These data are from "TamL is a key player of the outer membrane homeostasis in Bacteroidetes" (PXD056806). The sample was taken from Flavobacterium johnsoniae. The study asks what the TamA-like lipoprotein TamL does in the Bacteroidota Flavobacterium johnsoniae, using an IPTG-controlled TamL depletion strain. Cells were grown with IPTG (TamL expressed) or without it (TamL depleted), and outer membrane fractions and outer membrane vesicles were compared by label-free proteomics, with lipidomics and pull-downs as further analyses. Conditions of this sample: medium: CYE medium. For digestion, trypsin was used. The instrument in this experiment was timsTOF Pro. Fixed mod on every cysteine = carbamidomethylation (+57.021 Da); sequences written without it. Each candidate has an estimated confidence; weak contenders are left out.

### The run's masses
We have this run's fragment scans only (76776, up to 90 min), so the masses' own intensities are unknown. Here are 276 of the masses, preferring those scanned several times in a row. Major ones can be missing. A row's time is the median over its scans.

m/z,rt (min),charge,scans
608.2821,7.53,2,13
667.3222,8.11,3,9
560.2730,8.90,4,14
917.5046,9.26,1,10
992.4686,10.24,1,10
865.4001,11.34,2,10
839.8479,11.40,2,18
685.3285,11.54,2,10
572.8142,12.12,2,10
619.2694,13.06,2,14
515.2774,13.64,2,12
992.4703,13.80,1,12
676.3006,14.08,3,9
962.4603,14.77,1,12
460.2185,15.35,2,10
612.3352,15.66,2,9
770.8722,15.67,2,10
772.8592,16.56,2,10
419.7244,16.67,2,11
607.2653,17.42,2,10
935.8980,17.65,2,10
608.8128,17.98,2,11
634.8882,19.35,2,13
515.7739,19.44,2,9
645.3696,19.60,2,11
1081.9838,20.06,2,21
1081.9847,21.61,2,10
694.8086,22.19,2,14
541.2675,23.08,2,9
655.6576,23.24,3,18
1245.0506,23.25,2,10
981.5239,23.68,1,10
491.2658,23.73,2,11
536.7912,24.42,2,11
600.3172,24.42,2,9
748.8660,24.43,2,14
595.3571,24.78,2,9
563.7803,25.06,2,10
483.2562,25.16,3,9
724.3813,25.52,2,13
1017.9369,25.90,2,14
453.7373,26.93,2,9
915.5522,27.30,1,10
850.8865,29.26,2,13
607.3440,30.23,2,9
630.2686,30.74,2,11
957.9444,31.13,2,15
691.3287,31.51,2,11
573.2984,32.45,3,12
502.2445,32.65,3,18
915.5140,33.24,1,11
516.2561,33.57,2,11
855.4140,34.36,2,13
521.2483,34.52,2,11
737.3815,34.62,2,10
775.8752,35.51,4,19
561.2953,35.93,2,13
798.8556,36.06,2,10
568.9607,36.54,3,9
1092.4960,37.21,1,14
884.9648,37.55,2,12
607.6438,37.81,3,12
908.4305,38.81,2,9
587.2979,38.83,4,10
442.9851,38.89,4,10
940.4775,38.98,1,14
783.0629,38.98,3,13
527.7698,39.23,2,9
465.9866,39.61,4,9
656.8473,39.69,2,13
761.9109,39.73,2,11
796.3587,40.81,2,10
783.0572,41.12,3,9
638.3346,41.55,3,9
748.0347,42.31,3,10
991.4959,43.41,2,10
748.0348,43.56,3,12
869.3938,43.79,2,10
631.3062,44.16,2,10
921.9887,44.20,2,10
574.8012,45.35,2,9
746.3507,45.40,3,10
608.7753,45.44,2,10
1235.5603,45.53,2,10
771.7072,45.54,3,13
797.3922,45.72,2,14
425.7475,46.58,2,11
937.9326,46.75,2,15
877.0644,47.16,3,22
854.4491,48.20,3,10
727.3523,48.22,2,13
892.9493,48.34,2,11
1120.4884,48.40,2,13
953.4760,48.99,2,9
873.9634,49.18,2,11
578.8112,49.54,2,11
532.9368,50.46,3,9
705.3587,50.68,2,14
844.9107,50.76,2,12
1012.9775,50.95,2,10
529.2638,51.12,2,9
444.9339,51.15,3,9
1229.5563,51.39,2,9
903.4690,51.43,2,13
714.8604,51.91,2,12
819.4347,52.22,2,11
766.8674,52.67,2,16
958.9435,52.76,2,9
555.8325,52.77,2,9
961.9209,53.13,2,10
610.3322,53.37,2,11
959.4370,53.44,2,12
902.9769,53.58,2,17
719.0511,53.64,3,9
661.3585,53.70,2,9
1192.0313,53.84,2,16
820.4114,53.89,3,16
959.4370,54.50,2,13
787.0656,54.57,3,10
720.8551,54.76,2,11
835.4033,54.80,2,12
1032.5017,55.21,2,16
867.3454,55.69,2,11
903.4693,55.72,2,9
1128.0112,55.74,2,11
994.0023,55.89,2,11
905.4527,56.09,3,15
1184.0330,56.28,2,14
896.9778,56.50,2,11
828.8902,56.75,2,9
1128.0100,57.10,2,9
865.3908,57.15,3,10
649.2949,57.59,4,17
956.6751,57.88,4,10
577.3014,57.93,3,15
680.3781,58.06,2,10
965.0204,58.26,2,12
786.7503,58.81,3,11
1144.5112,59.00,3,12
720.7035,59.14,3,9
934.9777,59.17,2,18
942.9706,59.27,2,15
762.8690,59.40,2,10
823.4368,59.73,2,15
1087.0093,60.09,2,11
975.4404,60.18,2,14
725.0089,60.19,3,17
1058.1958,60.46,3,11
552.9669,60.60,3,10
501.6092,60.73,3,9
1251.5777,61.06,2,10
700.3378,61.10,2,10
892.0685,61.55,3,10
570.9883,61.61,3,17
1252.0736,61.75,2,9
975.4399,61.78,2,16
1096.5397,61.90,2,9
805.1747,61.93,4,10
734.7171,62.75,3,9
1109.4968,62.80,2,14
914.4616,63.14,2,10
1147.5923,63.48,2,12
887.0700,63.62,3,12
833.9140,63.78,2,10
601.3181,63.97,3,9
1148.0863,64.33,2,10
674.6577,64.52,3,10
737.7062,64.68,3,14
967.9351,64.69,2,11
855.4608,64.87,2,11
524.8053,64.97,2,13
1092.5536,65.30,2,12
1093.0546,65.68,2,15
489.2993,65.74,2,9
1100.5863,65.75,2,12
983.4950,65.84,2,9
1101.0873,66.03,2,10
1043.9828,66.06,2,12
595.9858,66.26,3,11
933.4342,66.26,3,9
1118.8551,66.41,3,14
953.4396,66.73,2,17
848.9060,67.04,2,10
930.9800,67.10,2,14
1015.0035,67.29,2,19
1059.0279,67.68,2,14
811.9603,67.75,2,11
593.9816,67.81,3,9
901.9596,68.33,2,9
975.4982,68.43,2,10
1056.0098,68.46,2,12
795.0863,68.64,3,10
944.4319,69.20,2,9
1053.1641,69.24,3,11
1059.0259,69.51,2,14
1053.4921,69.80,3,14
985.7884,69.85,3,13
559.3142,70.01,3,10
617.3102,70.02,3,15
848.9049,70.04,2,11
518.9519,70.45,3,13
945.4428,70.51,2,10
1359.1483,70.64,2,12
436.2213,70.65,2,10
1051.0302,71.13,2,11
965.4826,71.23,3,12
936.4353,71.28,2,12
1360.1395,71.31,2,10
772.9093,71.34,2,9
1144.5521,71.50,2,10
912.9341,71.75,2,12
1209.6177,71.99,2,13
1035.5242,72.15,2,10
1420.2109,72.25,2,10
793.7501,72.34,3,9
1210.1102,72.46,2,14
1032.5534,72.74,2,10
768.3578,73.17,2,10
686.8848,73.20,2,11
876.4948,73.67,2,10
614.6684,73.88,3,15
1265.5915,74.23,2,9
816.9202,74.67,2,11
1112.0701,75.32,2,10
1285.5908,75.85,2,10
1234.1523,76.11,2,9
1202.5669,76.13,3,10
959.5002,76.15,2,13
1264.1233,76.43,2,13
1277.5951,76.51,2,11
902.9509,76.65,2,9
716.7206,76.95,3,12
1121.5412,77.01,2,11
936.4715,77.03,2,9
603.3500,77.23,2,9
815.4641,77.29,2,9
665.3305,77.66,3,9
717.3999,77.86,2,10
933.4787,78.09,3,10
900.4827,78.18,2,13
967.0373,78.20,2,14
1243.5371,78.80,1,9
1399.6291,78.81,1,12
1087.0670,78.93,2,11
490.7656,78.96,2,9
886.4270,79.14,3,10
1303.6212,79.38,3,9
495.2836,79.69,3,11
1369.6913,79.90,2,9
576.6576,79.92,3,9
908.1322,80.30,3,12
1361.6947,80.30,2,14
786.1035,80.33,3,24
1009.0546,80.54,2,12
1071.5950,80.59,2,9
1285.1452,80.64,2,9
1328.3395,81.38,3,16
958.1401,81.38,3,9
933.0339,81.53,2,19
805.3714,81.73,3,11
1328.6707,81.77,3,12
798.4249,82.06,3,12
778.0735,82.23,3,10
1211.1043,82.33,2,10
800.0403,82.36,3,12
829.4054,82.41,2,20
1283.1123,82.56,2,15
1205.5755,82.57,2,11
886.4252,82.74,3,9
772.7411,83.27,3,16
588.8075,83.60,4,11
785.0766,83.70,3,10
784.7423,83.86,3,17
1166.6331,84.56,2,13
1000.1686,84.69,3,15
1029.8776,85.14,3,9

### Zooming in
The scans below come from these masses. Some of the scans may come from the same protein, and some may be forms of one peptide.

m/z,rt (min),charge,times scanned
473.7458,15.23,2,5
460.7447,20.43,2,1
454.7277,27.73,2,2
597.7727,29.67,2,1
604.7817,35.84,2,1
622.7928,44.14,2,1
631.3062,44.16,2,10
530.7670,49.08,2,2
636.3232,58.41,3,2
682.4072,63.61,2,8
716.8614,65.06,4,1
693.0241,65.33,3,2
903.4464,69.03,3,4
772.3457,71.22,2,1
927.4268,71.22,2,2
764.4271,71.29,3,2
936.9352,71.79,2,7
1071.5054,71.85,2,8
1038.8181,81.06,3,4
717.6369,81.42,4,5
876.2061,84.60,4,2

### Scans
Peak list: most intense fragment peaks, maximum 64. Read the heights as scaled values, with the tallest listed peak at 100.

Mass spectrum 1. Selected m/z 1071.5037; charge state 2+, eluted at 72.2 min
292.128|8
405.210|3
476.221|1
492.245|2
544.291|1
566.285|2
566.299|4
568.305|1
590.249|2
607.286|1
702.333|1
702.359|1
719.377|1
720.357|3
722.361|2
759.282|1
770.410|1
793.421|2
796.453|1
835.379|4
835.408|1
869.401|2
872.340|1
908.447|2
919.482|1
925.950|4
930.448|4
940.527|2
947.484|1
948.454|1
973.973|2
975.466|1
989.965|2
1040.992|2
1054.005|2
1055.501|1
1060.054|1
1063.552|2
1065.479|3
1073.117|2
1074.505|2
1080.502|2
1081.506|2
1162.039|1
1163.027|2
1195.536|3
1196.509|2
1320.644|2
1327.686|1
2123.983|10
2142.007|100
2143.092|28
Proposed sequence: YQISN[Deamidated]LDLNGDDQVDYLR
Match probability: 0.65
Also possible: YQISNLDLN[Deamidated]GDDQVDYLR 0.30
Protein: Hypothetical lipoprotein (Fjoh_4779, A5FAI4)
Fragment assignments under the best match: 292.128 = b2; 405.210 = b3; 492.245 = b4; 566.299 = y4; 590.249 = b5-NH3; 702.333 = b6-H2O; 720.357 = b6; 793.421 = y6; 835.379 = b7; 869.401 = y15^2; 908.447 = y7; 925.950 = y16^2; 930.448 = b8-H2O; 948.454 = b8; 989.965 = y17^2; 1080.502 = y9; 1081.506 = y9 isotope; 2142.007 = parent

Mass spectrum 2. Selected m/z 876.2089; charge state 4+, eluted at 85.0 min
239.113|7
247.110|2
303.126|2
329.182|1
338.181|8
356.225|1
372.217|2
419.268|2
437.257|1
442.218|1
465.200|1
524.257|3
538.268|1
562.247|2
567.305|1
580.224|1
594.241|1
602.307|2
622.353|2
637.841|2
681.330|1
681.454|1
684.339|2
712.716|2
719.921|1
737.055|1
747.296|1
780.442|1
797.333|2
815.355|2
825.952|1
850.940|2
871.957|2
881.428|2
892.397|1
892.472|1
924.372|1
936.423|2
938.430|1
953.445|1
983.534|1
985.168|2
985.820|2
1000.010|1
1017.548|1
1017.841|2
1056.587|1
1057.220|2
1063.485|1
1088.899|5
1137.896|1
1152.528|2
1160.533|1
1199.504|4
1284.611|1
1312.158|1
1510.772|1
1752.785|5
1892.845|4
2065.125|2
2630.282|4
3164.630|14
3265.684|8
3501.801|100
Proposed sequence: THVVIIQAVLDRDVYQDVATIDVERDNYNK
Match probability: 0.90
Also possible: none
Protein: Hypothetical lipoprotein (Fjoh_4779, A5FAI4)
Fragment assignments: 239.113 = b2; 338.181 = b3; 437.257 = b4; 538.268 = y4; 681.330 = y17^3; 712.716 = b19^3; 780.442 = b14^2; 850.940 = y29^4; 871.957 = parent-NH3^4; 881.428 = y15-H2O^2; 938.430 = y7; 983.534 = b17^2; 1152.528 = y9; 1312.158 = y22-NH3^2; 2065.125 = b18; 3164.630 = y27; 3501.801 = parent

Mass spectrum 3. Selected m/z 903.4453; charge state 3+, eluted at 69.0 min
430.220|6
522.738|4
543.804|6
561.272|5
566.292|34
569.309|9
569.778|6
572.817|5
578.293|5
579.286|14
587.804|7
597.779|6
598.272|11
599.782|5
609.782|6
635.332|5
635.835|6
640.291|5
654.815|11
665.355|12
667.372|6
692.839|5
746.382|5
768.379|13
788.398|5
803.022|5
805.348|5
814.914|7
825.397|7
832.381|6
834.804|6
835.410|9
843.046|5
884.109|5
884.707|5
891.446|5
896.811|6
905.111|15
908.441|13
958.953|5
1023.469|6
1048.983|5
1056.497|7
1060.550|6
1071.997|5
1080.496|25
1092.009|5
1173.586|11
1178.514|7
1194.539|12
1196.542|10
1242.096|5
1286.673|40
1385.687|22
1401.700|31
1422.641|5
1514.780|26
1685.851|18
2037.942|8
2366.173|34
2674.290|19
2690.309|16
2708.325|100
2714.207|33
Proposed sequence: LNDPKYQISNLDLNGDDQVDYLR
Match probability: 0.99
Also possible: none
Protein: Hypothetical lipoprotein (Fjoh_4779, A5FAI4)
Fragment assignments: 430.220 = b7^2; 566.292 = y4; 578.293 = b10-H2O^2; 597.779 = y10^2; 635.332 = b11-NH3^2; 635.835 = b11-NH3^2 isotope; 665.355 = y5; 692.839 = b12-NH3^2; 768.379 = y13^2; 814.914 = b14^2; 825.397 = y14^2; 908.441 = y7; 1023.469 = y8; 1080.496 = y9; 1173.586 = b10; 1194.539 = y10; 1286.673 = b11; 1401.700 = b12; 1422.641 = y12; 1514.780 = b13; 1685.851 = b15; 2366.173 = y20; 2708.325 = parent

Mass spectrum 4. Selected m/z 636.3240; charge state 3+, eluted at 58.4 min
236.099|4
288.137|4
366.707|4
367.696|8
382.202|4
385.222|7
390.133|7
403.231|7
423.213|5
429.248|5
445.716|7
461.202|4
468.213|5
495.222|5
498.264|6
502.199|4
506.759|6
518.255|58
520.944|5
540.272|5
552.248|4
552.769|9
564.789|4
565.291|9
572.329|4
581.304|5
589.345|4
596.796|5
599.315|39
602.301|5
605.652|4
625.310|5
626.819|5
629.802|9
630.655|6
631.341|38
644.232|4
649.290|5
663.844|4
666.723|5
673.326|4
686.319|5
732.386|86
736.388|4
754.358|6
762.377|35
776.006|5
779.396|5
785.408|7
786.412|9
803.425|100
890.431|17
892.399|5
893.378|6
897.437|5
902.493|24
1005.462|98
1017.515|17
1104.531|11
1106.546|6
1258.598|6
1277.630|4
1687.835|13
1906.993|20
Proposed sequence: LDRDVYQDVATIDVER
Match probability: 0.99
Also possible: none
Protein: Hypothetical lipoprotein (Fjoh_4779, A5FAI4)
Fragment assignments: 385.222 = b3; 403.231 = y3; 518.255 = y4; 552.769 = b9^2; 581.304 = b5-H2O; 599.315 = b5; 629.802 = b11-H2O^2; 631.341 = y5; 732.386 = y6; 762.377 = b6; 785.408 = y7-H2O; 803.425 = y7; 890.431 = b7; 897.437 = y15^2; 902.493 = y8; 1005.462 = b8; 1017.515 = y9; 1104.531 = b9; 1258.598 = b11-H2O

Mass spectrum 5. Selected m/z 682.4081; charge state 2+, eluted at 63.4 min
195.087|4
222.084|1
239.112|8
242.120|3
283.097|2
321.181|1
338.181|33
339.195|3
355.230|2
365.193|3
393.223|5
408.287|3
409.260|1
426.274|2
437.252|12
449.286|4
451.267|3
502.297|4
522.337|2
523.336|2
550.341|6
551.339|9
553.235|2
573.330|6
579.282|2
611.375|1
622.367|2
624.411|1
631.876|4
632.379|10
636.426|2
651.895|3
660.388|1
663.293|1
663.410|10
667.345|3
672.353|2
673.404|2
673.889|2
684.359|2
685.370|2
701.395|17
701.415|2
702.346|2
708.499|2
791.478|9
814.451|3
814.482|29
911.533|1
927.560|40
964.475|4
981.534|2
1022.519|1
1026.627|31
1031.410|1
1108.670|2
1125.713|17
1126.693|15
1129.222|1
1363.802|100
Compared with scan 2, the neutral mass is about 2138.00 Da lighter. Recurring here: that scan's b2, b3 and b4. Moved by the same mass: that scan's y27 to 1026.627 (y9 here).
Proposed sequence: THVVIIQAVLDR
Match probability: 0.99
Also possible: none
Protein: Hypothetical lipoprotein (Fjoh_4779, A5FAI4)
Fragment assignments: 239.112 = b2; 338.181 = b3; 355.230 = int IIQ; 437.252 = b4; 449.286 = int HVVI; 502.297 = y4; 522.337 = a5; 550.341 = b5; 573.330 = y5; 631.876 = y11^2; 663.410 = b6; 673.404 = parent-H2O^2; 673.889 = parent-NH3^2; 684.359 = y6-NH3; 701.395 = y6; 791.478 = b7; 814.482 = y7; 927.560 = y8; 1026.627 = y9; 1108.670 = y10-NH3; 1125.713 = y10; 1363.802 = parent

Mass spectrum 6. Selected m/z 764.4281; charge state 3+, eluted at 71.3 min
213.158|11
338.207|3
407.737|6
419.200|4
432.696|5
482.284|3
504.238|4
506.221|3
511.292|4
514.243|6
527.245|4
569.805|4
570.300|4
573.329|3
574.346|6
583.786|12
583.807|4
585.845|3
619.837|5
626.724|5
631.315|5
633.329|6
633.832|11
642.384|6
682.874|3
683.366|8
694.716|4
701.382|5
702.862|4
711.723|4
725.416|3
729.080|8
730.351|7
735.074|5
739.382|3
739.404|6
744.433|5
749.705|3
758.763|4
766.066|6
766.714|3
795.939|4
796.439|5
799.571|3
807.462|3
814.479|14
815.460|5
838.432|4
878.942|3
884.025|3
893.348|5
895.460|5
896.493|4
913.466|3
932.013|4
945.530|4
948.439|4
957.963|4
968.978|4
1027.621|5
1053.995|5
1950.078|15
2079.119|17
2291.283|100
Against scan 5, this peptide measures about 927.46 Da heavier. Shared peaks include that scan's y5, y6 and y7.
Proposed sequence: VIESVEDRTHVVIIQAVLDR
Match probability: 0.90
Also possible: none
Protein: Hypothetical lipoprotein (Fjoh_4779, A5FAI4)
Fragment assignments: 213.158 = b2; 407.737 = y7^2; 573.329 = y5; 583.786 = b10^2; 633.329 = b11^2; 682.874 = b12^2; 683.366 = y6-H2O; 701.382 = y6; 739.404 = b13^2; 758.763 = parent-NH3^3; 795.939 = b14^2; 796.439 = b14^2 isotope; 814.479 = y7; 932.013 = y16^2; 1950.078 = y17; 2079.119 = y18

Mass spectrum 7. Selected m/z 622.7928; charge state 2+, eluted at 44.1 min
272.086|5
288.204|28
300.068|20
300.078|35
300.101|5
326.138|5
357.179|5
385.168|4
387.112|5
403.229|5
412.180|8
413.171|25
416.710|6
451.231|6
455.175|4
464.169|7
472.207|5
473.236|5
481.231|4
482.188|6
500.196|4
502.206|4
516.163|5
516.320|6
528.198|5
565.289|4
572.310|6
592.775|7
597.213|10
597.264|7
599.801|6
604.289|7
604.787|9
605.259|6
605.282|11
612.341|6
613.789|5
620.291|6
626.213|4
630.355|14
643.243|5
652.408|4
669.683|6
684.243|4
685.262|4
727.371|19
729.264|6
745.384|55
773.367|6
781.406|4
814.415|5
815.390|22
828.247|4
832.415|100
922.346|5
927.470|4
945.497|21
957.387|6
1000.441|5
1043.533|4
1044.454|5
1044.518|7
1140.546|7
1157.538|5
Proposed sequence: N[Ammonia-loss]SDISDNLDLR
Match probability: 0.70
Also possible: none
Protein: Hypothetical lipoprotein (Fjoh_4779, A5FAI4), if the peptide is right
Fragment assignments: 272.086 = a3; 288.204 = y2; 300.078 = b3; 403.229 = y3; 413.171 = b4; 416.710 = y7^2; 482.188 = b5-H2O; 500.196 = b5; 516.320 = y4; 597.213 = b6-H2O; 612.341 = y5-H2O; 613.789 = parent-H2O^2; 630.355 = y5; 727.371 = y6-H2O; 729.264 = b7; 745.384 = y6; 814.415 = y7-H2O; 815.390 = y7-NH3; 832.415 = y7; 945.497 = y8; 957.387 = b9

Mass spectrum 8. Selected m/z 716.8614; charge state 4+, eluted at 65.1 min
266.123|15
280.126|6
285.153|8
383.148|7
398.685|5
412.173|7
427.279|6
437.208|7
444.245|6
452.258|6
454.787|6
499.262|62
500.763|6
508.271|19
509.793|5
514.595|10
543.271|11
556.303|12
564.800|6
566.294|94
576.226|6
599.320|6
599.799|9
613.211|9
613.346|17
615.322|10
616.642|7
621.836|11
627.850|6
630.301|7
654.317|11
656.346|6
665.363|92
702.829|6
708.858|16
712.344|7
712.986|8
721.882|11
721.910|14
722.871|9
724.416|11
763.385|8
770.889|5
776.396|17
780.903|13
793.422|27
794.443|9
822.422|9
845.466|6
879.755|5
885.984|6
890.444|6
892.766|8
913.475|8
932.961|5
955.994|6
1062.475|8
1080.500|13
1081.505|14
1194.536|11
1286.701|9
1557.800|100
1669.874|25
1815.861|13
Compared with scan 3, this peptide measures about 156.10 Da heavier. Recurring here: that scan's y4, y5, y9 and y10. Shifted by that mass, divided by the ion's charge: that scan's b7^2 to 508.271 (b8^2 here), b12 to 1557.800 (b13 here).
Proposed sequence: RLNDPKYQISNLDLNGDDQVDYLR
Match probability: 0.90
Also possible: none
Protein: Hypothetical lipoprotein (Fjoh_4779, A5FAI4)
Fragment assignments: 444.245 = b7^2; 499.262 = b4; 508.271 = b8^2; 556.303 = b9-NH3^2; 566.294 = y4; 599.320 = b10-H2O^2; 654.317 = y11^2; 656.346 = b11-H2O^2; 665.363 = y5; 702.829 = y12-H2O^2; 721.882 = b12^2; 724.416 = b6; 770.889 = b13-NH3^2; 776.396 = y6-NH3; 793.422 = y6; 890.444 = y7-H2O; 1062.475 = y9-H2O; 1080.500 = y9; 1081.505 = y9 isotope; 1194.536 = y10; 1557.800 = b13

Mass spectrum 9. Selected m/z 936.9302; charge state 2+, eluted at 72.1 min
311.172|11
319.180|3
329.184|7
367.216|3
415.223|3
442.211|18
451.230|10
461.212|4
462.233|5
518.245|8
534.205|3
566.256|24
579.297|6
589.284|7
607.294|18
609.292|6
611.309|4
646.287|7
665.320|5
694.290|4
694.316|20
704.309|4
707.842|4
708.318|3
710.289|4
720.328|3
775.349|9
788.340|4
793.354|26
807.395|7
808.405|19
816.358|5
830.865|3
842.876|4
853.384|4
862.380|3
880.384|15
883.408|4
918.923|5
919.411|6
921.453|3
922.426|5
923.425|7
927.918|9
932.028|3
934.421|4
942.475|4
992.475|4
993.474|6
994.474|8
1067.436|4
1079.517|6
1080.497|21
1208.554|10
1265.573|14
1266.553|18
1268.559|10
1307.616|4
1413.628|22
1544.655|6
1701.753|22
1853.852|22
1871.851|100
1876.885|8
Proposed sequence: AVASMFGESAN[Deamidated]LQDFER
Match probability: 0.95
Also possible: none
Protein: Hypothetical lipoprotein (Fjoh_4779, A5FAI4)
Fragment assignments: 311.172 = b4-H2O; 329.184 = b4; 442.211 = b5-H2O; 451.230 = y3; 566.256 = y4; 579.297 = a6; 589.284 = b6-H2O; 607.294 = b6; 694.316 = y5; 775.349 = b8-H2O; 793.354 = b8; 807.395 = y6; 816.358 = y14^2; 842.876 = y15-H2O^2; 862.380 = b9-H2O; 880.384 = b9; 922.426 = y7; 927.918 = parent-H2O^2; 993.474 = y8; 1080.497 = y9; 1266.553 = y11; 1307.616 = b13; 1413.628 = y12; 1544.655 = y13

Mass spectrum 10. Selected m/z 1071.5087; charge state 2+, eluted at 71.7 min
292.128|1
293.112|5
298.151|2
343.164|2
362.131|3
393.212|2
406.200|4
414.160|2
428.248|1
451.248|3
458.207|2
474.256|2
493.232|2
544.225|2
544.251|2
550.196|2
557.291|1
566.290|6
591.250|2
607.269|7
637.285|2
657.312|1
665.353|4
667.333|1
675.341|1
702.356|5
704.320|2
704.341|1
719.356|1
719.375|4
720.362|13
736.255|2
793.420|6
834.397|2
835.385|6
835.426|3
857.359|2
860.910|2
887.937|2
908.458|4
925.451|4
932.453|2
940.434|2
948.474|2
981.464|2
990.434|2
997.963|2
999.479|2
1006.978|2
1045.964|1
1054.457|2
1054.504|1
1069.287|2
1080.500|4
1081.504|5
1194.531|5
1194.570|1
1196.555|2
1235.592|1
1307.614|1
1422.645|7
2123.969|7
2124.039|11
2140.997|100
Relative to scan 3, this peptide measures about 566.31 Da lighter. The peaks in common include scan 3's y4, y5, y7, y9, y10 and y12. Shifted by that mass: that scan's b10 to 607.269 (b5 here), b11 to 720.362 (b6 here), b12 to 835.385 (b7 here), b13 to 948.474 (b8 here).
Proposed sequence: YQ[Deamidated]ISNLDLNGDDQVDYLR
Match probability: 0.98
Also possible: none
Protein: Hypothetical lipoprotein (Fjoh_4779, A5FAI4)
Fragment assignments: 293.112 = b2; 343.164 = int NLD; 406.200 = b3; 428.248 = int ISNL; 493.232 = b4; 566.290 = y4; 607.269 = b5; 665.353 = y5; 702.356 = b6-H2O; 720.362 = b6; 793.420 = y6; 835.385 = b7; 908.458 = y7; 925.451 = y16^2; 948.474 = b8; 981.464 = y17-NH3^2; 1080.500 = y9; 1081.504 = y9 isotope; 1194.531 = y10; 1307.614 = y11; 1422.645 = y12

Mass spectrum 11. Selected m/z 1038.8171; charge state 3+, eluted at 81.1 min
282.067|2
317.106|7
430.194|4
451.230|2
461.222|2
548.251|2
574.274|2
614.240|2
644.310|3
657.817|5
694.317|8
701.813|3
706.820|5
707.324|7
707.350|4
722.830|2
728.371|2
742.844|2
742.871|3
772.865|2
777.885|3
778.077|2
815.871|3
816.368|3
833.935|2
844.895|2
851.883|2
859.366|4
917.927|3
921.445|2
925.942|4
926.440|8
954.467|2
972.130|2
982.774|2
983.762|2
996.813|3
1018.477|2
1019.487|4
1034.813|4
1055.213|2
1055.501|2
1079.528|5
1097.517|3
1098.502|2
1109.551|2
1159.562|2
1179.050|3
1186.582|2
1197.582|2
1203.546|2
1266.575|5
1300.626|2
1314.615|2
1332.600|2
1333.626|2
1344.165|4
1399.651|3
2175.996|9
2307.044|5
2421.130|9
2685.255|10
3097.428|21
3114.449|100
Proposed sequence: NSDISDNLDLRAVASMFGESANLQDFER
Match probability: 0.90
Also possible: none
Protein: Hypothetical lipoprotein (Fjoh_4779, A5FAI4)
Fragment assignments: 317.106 = b3; 430.194 = b4; 451.230 = y3; 461.222 = y7^2; 548.251 = y4-H2O; 614.240 = b6-H2O; 657.817 = b12^2; 694.317 = y5; 706.820 = y12^2; 707.324 = y12^2 isotope; 707.350 = b13^2; 742.871 = b14^2; 777.885 = b15-NH3^2; 815.871 = y14^2; 816.368 = y14^2 isotope; 859.366 = b8; 921.445 = y7; 1018.477 = b19^2; 1079.528 = y9; 1097.517 = b21^2; 1266.575 = b24-NH3^2; 1314.615 = b12; 1332.600 = b25^2; 1399.651 = y25^2; 2175.996 = b21-H2O; 2421.130 = b23; 2685.255 = y24; 3114.449 = parent

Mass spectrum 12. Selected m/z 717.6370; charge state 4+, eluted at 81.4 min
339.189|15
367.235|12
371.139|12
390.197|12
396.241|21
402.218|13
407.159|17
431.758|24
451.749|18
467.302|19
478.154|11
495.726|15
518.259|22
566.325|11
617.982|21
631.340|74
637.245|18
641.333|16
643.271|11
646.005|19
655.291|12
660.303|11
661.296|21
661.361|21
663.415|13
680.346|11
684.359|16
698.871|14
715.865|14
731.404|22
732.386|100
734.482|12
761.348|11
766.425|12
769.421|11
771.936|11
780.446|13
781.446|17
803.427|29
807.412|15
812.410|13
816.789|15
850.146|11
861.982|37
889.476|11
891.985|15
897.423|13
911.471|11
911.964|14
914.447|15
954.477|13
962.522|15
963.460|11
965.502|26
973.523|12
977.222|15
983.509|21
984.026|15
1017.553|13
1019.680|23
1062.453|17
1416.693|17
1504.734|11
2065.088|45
Against scan 4, the neutral mass is about 960.57 Da heavier. Shared peaks include that scan's y4, y5, y6, y7 and y15^2. Shifted by that mass: scan 4's b9 to 2065.088 (b18 here).
Proposed sequence: THVVIIQAVLDRDVYQDVATIDVER
Match probability: 0.90
Also possible: none
Protein: Hypothetical lipoprotein (Fjoh_4779, A5FAI4)
Fragment assignments: 396.241 = b7^2; 402.218 = y7^2; 431.758 = b8^2; 451.749 = y8^2; 518.259 = y4; 631.340 = y5; 663.415 = b6; 732.386 = y6; 771.936 = b14-NH3^2; 780.446 = b14^2; 803.427 = y7; 861.982 = b15^2; 897.423 = y15^2; 983.509 = b17^2; 1504.734 = y13-H2O; 2065.088 = b18

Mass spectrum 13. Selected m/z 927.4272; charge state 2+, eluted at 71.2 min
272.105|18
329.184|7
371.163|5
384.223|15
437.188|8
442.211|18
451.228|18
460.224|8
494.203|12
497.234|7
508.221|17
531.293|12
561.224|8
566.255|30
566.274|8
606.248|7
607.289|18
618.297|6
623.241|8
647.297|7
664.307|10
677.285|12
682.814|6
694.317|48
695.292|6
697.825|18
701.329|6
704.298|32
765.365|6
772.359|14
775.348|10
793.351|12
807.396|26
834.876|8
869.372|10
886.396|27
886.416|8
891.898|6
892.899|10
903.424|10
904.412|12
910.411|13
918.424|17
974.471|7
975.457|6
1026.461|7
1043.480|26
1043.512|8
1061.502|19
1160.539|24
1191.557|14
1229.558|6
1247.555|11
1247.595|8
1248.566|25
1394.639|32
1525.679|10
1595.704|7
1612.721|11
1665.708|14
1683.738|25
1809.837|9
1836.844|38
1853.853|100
Against scan 9, this peptide measures about 19.01 Da lighter. Recurring here: scan 9's b4, b6, b8, y3, y4, y5 and y6. Shifted by that mass: that scan's y9 to 1061.502, y11 to 1247.555, y12 to 1394.639, y13 to 1525.679.
Proposed sequence: AVASMFGES[Dehydrated]ANLQDFER
Match probability: 0.60
Also possible: none
Protein: Hypothetical lipoprotein (Fjoh_4779, A5FAI4), if the peptide is right
Fragment assignments: 329.184 = b4; 437.188 = int ASMF; 442.211 = b5-H2O; 451.228 = y3; 460.224 = b5; 566.255 = y4; 607.289 = b6; 664.307 = b7; 677.285 = y5-NH3; 694.317 = y5; 697.825 = y12^2; 775.348 = b8-H2O; 793.351 = b8; 807.396 = y6; 891.898 = y16^2; 903.424 = y7-H2O; 904.412 = y7-NH3; 918.424 = parent-H2O^2; 974.471 = y8-H2O; 975.457 = y8-NH3; 1043.480 = y9-H2O; 1061.502 = y9; 1160.539 = b12; 1229.558 = y11-H2O; 1247.555 = y11; 1394.639 = y12; 1525.679 = y13; 1595.704 = y14-NH3; 1612.721 = y14; 1665.708 = y15-H2O; 1683.738 = y15; 1853.853 = parent

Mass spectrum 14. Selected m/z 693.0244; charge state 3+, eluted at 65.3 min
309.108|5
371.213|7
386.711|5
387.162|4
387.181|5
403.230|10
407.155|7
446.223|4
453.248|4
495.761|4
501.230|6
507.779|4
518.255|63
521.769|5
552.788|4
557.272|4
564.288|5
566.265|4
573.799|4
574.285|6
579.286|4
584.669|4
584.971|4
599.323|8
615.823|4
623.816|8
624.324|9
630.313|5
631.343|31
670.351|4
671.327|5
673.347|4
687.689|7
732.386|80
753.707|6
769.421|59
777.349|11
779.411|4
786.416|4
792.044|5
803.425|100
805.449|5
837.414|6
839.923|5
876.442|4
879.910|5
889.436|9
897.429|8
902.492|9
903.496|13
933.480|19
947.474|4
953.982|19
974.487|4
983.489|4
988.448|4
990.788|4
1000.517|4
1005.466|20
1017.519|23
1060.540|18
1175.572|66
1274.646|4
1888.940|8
Against scan 4, the neutral mass is about 170.10 Da heavier. Shared peaks include that scan's y3, y4, y5, y6, y7, y8, y9 and y15^2. Shifted by that mass: scan 4's b5 to 769.421 (b7 here), b7 to 1060.540 (b9 here), b8 to 1175.572 (b10 here), b9 to 1274.646 (b11 here).
Proposed sequence: AVLDRDVYQDVATIDVER
Match probability: 0.99
Also possible: none
Protein: Hypothetical lipoprotein (Fjoh_4779, A5FAI4)
Fragment assignments: 387.162 = int DRD; 403.230 = y3; 407.155 = int YQD; 501.230 = y4-NH3; 518.255 = y4; 521.769 = b9-H2O^2; 564.288 = y10-H2O^2; 579.286 = b10-H2O^2; 631.343 = y5; 670.351 = b6; 673.347 = b12^2; 732.386 = y6; 769.421 = b7; 803.425 = y7; 839.923 = y14^2; 897.429 = y15^2; 902.492 = y8; 953.982 = y16^2; 1017.519 = y9; 1060.540 = b9; 1175.572 = b10; 1274.646 = b11; 1888.940 = y16-H2O

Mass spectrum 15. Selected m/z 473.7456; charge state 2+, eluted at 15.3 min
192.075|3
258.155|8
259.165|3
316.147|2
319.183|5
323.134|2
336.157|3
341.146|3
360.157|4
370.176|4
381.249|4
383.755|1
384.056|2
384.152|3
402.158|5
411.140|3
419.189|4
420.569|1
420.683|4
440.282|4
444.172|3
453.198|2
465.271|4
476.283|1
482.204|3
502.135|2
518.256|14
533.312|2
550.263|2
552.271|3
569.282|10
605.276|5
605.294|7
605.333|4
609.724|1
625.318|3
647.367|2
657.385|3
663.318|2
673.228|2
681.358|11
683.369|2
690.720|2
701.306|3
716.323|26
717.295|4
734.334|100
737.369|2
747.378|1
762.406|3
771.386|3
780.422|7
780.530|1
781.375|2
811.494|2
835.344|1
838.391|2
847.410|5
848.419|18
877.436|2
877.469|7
Proposed sequence: VIESVEDR
Match probability: 0.99
Also possible: none
Protein: Hypothetical lipoprotein (Fjoh_4779, A5FAI4)
Fragment assignments: 402.158 = y3-NH3; 419.189 = y3; 518.256 = y4; 605.294 = y5; 716.323 = y6-H2O; 717.295 = y6-NH3; 734.334 = y6; 847.410 = y7

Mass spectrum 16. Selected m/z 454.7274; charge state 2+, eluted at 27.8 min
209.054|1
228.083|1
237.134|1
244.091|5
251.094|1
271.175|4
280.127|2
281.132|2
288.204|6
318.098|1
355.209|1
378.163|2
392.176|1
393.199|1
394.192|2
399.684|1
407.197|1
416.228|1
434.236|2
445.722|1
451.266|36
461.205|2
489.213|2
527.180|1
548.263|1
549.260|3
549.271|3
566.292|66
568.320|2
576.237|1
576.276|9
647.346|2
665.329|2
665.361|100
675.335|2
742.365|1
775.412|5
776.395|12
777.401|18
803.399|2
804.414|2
Proposed sequence: DQVDYLR
Match probability: 0.98
Also possible: none
Protein: Hypothetical lipoprotein (Fjoh_4779, A5FAI4)
Fragment assignments: 244.091 = b2; 271.175 = y2-NH3; 288.204 = y2; 378.163 = int VDY; 434.236 = y3-NH3; 445.722 = parent-H2O^2; 451.266 = y3; 549.271 = y4-NH3; 566.292 = y4; 647.346 = y5-H2O; 665.361 = y5; 775.412 = y6-H2O; 776.395 = y6-NH3

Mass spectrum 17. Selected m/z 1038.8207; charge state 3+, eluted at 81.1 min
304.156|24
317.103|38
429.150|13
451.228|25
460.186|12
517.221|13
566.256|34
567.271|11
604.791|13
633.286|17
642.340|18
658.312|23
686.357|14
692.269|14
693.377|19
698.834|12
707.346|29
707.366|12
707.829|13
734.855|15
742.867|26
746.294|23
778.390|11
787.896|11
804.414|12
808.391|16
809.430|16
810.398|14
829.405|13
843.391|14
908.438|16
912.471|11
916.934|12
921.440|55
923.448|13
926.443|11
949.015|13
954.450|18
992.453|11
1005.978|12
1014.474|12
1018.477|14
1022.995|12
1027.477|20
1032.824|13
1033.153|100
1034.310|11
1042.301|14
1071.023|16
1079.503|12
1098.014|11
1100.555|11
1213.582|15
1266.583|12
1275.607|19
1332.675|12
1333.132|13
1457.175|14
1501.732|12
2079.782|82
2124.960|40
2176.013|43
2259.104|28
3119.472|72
The same precursor as scan 11 and at about the same time. Shared peaks include scan 11's b3, b13^2, b14^2, b19^2, y3 and y7.
Proposed sequence: NSDISDNLDLRAVASMFGESANLQDFER
Match probability: 0.99
Also possible: none
Protein: Hypothetical lipoprotein (Fjoh_4779, A5FAI4)
Fragment assignments: 304.156 = y2; 317.103 = b3; 451.228 = y3; 517.221 = b5; 566.256 = y4; 633.286 = y11^2; 698.834 = b13-NH3^2; 707.346 = b13^2; 742.867 = b14^2; 746.294 = b7; 843.391 = b16-NH3^2; 916.934 = b17-NH3^2; 921.440 = y7; 992.453 = y8; 1005.978 = y18-NH3^2; 1014.474 = y18^2; 1018.477 = b19^2; 1032.824 = parent-H2O^3; 1033.153 = parent-NH3^3; 1071.023 = y19^2; 1079.503 = y9; 1266.583 = b24-NH3^2; 1457.175 = y26^2; 2176.013 = b21-H2O

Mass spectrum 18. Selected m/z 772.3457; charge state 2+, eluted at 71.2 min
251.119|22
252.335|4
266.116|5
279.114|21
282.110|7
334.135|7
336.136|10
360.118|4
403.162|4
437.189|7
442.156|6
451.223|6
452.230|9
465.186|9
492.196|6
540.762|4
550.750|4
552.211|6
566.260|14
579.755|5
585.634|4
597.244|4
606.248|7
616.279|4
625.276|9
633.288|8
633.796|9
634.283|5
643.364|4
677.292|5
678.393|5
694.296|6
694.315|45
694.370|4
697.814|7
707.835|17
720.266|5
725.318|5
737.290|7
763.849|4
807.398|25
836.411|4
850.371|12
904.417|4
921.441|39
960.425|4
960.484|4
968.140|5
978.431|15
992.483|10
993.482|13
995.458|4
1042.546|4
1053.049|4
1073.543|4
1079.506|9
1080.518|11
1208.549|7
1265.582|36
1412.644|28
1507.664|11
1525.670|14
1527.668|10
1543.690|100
Compared with scan 11, the neutral mass is about 1570.75 Da lighter. Shared peaks include scan 11's y3, y5, y7 and y9. Shifted by that mass: scan 11's b23 to 850.371 (b8 here).
Proposed sequence: MFGESANLQDFER
Match probability: 0.99
Also possible: none
Protein: Hypothetical lipoprotein (Fjoh_4779, A5FAI4)
Fragment assignments: 251.119 = a2; 279.114 = b2; 336.136 = b3; 451.223 = y3; 465.186 = b4; 552.211 = b5; 566.260 = y4; 633.288 = y11^2; 677.292 = y5-NH3; 694.315 = y5; 697.814 = y12-H2O^2; 720.266 = b7-NH3; 737.290 = b7; 807.398 = y6; 850.371 = b8; 904.417 = y7-NH3; 921.441 = y7; 960.425 = b9-H2O; 978.431 = b9; 992.483 = y8; 1079.506 = y9; 1080.518 = y9 isotope; 1208.549 = y10; 1265.582 = y11; 1412.644 = y12; 1543.690 = parent

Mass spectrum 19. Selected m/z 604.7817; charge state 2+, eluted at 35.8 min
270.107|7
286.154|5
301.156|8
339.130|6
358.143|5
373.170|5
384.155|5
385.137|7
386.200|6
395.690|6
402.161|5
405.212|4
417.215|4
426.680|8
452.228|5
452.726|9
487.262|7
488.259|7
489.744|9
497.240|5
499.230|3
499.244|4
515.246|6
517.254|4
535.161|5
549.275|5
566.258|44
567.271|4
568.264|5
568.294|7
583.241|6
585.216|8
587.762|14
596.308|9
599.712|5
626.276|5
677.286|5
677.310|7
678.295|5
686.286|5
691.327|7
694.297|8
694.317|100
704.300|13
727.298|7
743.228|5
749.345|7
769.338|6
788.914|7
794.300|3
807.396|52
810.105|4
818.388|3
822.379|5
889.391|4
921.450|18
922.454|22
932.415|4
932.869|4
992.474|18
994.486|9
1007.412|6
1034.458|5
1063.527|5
Relative to scan 18, this peptide measures about 335.13 Da lighter. Shared peaks include that scan's y4, y5, y6, y7 and y8. Moved by the same mass: scan 18's b7 to 402.161 (b4 here), b8 to 515.246 (b5 here).
Proposed sequence: ESANLQDFER
Match probability: 0.99
Also possible: none
Protein: Hypothetical lipoprotein (Fjoh_4779, A5FAI4)
Fragment assignments: 270.107 = b3-H2O; 286.154 = y2-H2O; 384.155 = b4-H2O; 385.137 = b4-NH3; 395.690 = y6-NH3^2; 402.161 = b4; 452.228 = y7-H2O^2; 497.240 = b5-H2O; 515.246 = b5; 566.258 = y4; 626.276 = b6-NH3; 677.286 = y5-NH3; 694.317 = y5; 807.396 = y6; 921.450 = y7; 992.474 = y8; 1034.458 = b9

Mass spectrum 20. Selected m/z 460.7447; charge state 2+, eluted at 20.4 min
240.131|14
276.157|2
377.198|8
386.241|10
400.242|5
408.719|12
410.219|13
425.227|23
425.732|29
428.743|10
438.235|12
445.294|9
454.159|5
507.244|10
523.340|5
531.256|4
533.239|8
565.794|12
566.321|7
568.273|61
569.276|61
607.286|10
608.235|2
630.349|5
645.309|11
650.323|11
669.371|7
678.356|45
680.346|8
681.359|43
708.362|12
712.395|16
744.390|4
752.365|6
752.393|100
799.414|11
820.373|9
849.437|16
Proposed sequence: APAIYETR
Match probability: 0.99
Also possible: none
Protein: a variant or close relative of Hypothetical lipoprotein (Fjoh_4779, A5FAI4)
Fragment assignments: 240.131 = b3; 425.227 = y7^2; 507.244 = int IYET; 568.273 = y4; 681.359 = y5; 752.393 = y6; 849.437 = y7

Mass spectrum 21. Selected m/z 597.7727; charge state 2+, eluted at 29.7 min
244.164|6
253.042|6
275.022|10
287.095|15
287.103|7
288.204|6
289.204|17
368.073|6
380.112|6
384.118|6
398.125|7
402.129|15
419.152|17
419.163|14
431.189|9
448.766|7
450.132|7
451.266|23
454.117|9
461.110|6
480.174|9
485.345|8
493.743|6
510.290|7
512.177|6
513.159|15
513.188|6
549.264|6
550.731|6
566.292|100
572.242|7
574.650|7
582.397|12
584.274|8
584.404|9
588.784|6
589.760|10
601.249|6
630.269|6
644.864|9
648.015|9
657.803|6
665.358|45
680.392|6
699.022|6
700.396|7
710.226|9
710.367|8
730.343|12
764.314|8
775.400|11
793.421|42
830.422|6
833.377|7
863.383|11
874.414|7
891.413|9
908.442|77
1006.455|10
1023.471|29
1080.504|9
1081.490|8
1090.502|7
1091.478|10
Relative to scan 16, the neutral mass is about 286.09 Da heavier. Recurring here: that scan's y2, y3, y4 and y5.
Proposed sequence: NGDDQVDYLR
Match probability: 0.99
Also possible: none
Protein: Hypothetical lipoprotein (Fjoh_4779, A5FAI4)
Fragment assignments: 287.095 = b3; 288.204 = y2; 384.118 = b4-H2O; 402.129 = b4; 451.266 = y3; 512.177 = b5-H2O; 513.159 = b5-NH3; 549.264 = y4-NH3; 566.292 = y4; 665.358 = y5; 775.400 = y6-H2O; 793.421 = y6; 891.413 = y7-NH3; 908.442 = y7; 1006.455 = y8-NH3; 1023.471 = y8; 1080.504 = y9

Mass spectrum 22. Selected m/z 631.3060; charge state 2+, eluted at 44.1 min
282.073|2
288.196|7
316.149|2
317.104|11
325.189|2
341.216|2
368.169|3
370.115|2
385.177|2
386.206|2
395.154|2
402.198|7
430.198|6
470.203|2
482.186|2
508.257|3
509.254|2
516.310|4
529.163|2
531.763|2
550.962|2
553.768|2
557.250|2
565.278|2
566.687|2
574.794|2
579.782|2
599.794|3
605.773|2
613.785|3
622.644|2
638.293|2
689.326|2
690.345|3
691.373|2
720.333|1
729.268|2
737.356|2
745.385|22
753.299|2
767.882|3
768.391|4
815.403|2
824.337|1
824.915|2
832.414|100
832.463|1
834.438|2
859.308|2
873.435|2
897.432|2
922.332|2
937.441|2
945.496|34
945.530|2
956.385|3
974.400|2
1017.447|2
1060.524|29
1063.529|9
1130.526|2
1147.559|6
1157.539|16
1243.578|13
Compared with scan 11, this peptide measures about 1852.83 Da lighter. Recurring here: scan 11's b3 and b4. Moved by the same mass: scan 11's y24 to 832.414 (y7 here).
Proposed sequence: NSDISDNLDLR
Match probability: 0.99
Also possible: none
Protein: Hypothetical lipoprotein (Fjoh_4779, A5FAI4)
Fragment assignments: 316.149 = int SDI; 317.104 = b3; 386.206 = y3-NH3; 402.198 = a4; 430.198 = b4; 516.310 = y4; 565.278 = y10-H2O^2; 729.268 = b7-NH3; 745.385 = y6; 815.403 = y7-NH3; 832.414 = y7; 945.496 = y8; 956.385 = b9-H2O; 974.400 = b9; 1060.524 = y9; 1130.526 = y10-NH3; 1147.559 = y10

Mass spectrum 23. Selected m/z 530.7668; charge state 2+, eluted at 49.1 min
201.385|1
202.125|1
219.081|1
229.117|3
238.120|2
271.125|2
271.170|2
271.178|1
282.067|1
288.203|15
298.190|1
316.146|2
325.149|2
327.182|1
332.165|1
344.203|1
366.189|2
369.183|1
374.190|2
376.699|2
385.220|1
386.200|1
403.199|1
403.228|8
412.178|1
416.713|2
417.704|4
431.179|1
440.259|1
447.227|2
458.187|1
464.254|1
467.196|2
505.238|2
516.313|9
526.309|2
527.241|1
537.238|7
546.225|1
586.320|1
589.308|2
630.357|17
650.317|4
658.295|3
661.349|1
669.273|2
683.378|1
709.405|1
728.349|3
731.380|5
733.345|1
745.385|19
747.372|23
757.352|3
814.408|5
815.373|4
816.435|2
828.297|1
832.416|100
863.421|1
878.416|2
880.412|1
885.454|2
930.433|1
Relative to scan 22, this peptide measures about 201.08 Da lighter. Shared peaks include that scan's y4, y6 and y7. Shifted by that mass: that scan's b4 to 229.117 (b2 here).
Proposed sequence: DISDNLDLR
Match probability: 0.99
Also possible: none
Protein: Hypothetical lipoprotein (Fjoh_4779, A5FAI4)
Fragment assignments: 229.117 = b2; 271.178 = y2-NH3; 288.203 = y2; 316.146 = b3; 385.220 = y3-H2O; 386.200 = y3-NH3; 403.228 = y3; 416.713 = y7^2; 431.179 = b4; 458.187 = int DNLD; 464.254 = y8-H2O^2; 516.313 = y4; 630.357 = y5; 658.295 = b6; 728.349 = y6-NH3; 745.385 = y6; 814.408 = y7-H2O; 832.416 = y7

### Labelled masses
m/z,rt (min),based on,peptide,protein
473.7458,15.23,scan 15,VIESVEDR,Hypothetical lipoprotein (A5FAI4)
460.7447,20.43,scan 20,APAIYETR,a variant or close relative of Hypothetical lipoprotein (A5FAI4)
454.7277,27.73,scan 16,DQVDYLR,Hypothetical lipoprotein (A5FAI4)
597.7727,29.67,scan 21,NGDDQVDYLR,Hypothetical lipoprotein (A5FAI4)
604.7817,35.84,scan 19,ESANLQDFER,Hypothetical lipoprotein (A5FAI4)
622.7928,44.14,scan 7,N[Ammonia-loss]SDISDNLDLR (uncertain),"Hypothetical lipoprotein (A5FAI4), if the peptide is right"
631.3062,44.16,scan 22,NSDISDNLDLR,Hypothetical lipoprotein (A5FAI4)
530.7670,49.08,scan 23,DISDNLDLR,Hypothetical lipoprotein (A5FAI4)
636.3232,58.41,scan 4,LDRDVYQDVATIDVER,Hypothetical lipoprotein (A5FAI4)
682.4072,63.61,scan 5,THVVIIQAVLDR,Hypothetical lipoprotein (A5FAI4)
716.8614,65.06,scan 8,RLNDPKYQISNLDLNGDDQVDYLR,Hypothetical lipoprotein (A5FAI4)
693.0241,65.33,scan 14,AVLDRDVYQDVATIDVER,Hypothetical lipoprotein (A5FAI4)
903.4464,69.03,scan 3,LNDPKYQISNLDLNGDDQVDYLR,Hypothetical lipoprotein (A5FAI4)
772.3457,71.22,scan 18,MFGESANLQDFER,Hypothetical lipoprotein (A5FAI4)
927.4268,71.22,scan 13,AVASMFGES[Dehydrated]ANLQDFER (uncertain),"Hypothetical lipoprotein (A5FAI4), if the peptide is right"
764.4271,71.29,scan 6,VIESVEDRTHVVIIQAVLDR,Hypothetical lipoprotein (A5FAI4)
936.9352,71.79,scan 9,AVASMFGESAN[Deamidated]LQDFER,Hypothetical lipoprotein (A5FAI4)
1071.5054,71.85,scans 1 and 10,YQ[Deamidated]ISNLDLNGDDQVDYLR,Hypothetical lipoprotein (A5FAI4)
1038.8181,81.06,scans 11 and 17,NSDISDNLDLRAVASMFGESANLQDFER,Hypothetical lipoprotein (A5FAI4)
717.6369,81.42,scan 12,THVVIIQAVLDRDVYQDVATIDVER,Hypothetical lipoprotein (A5FAI4)
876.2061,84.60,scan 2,THVVIIQAVLDRDVYQDVATIDVERDNYNK,Hypothetical lipoprotein (A5FAI4)

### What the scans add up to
- Scans 1, 2, 3, 4, 5, 6, 8, 9, 10, 11, 12, 14, 15, 16, 17, 18, 19, 20, 21, 22 and 23: 19 peptides of Hypothetical lipoprotein (Fjoh_4779, A5FAI4) or of its close relatives. Scans 7 and 13 may belong here too.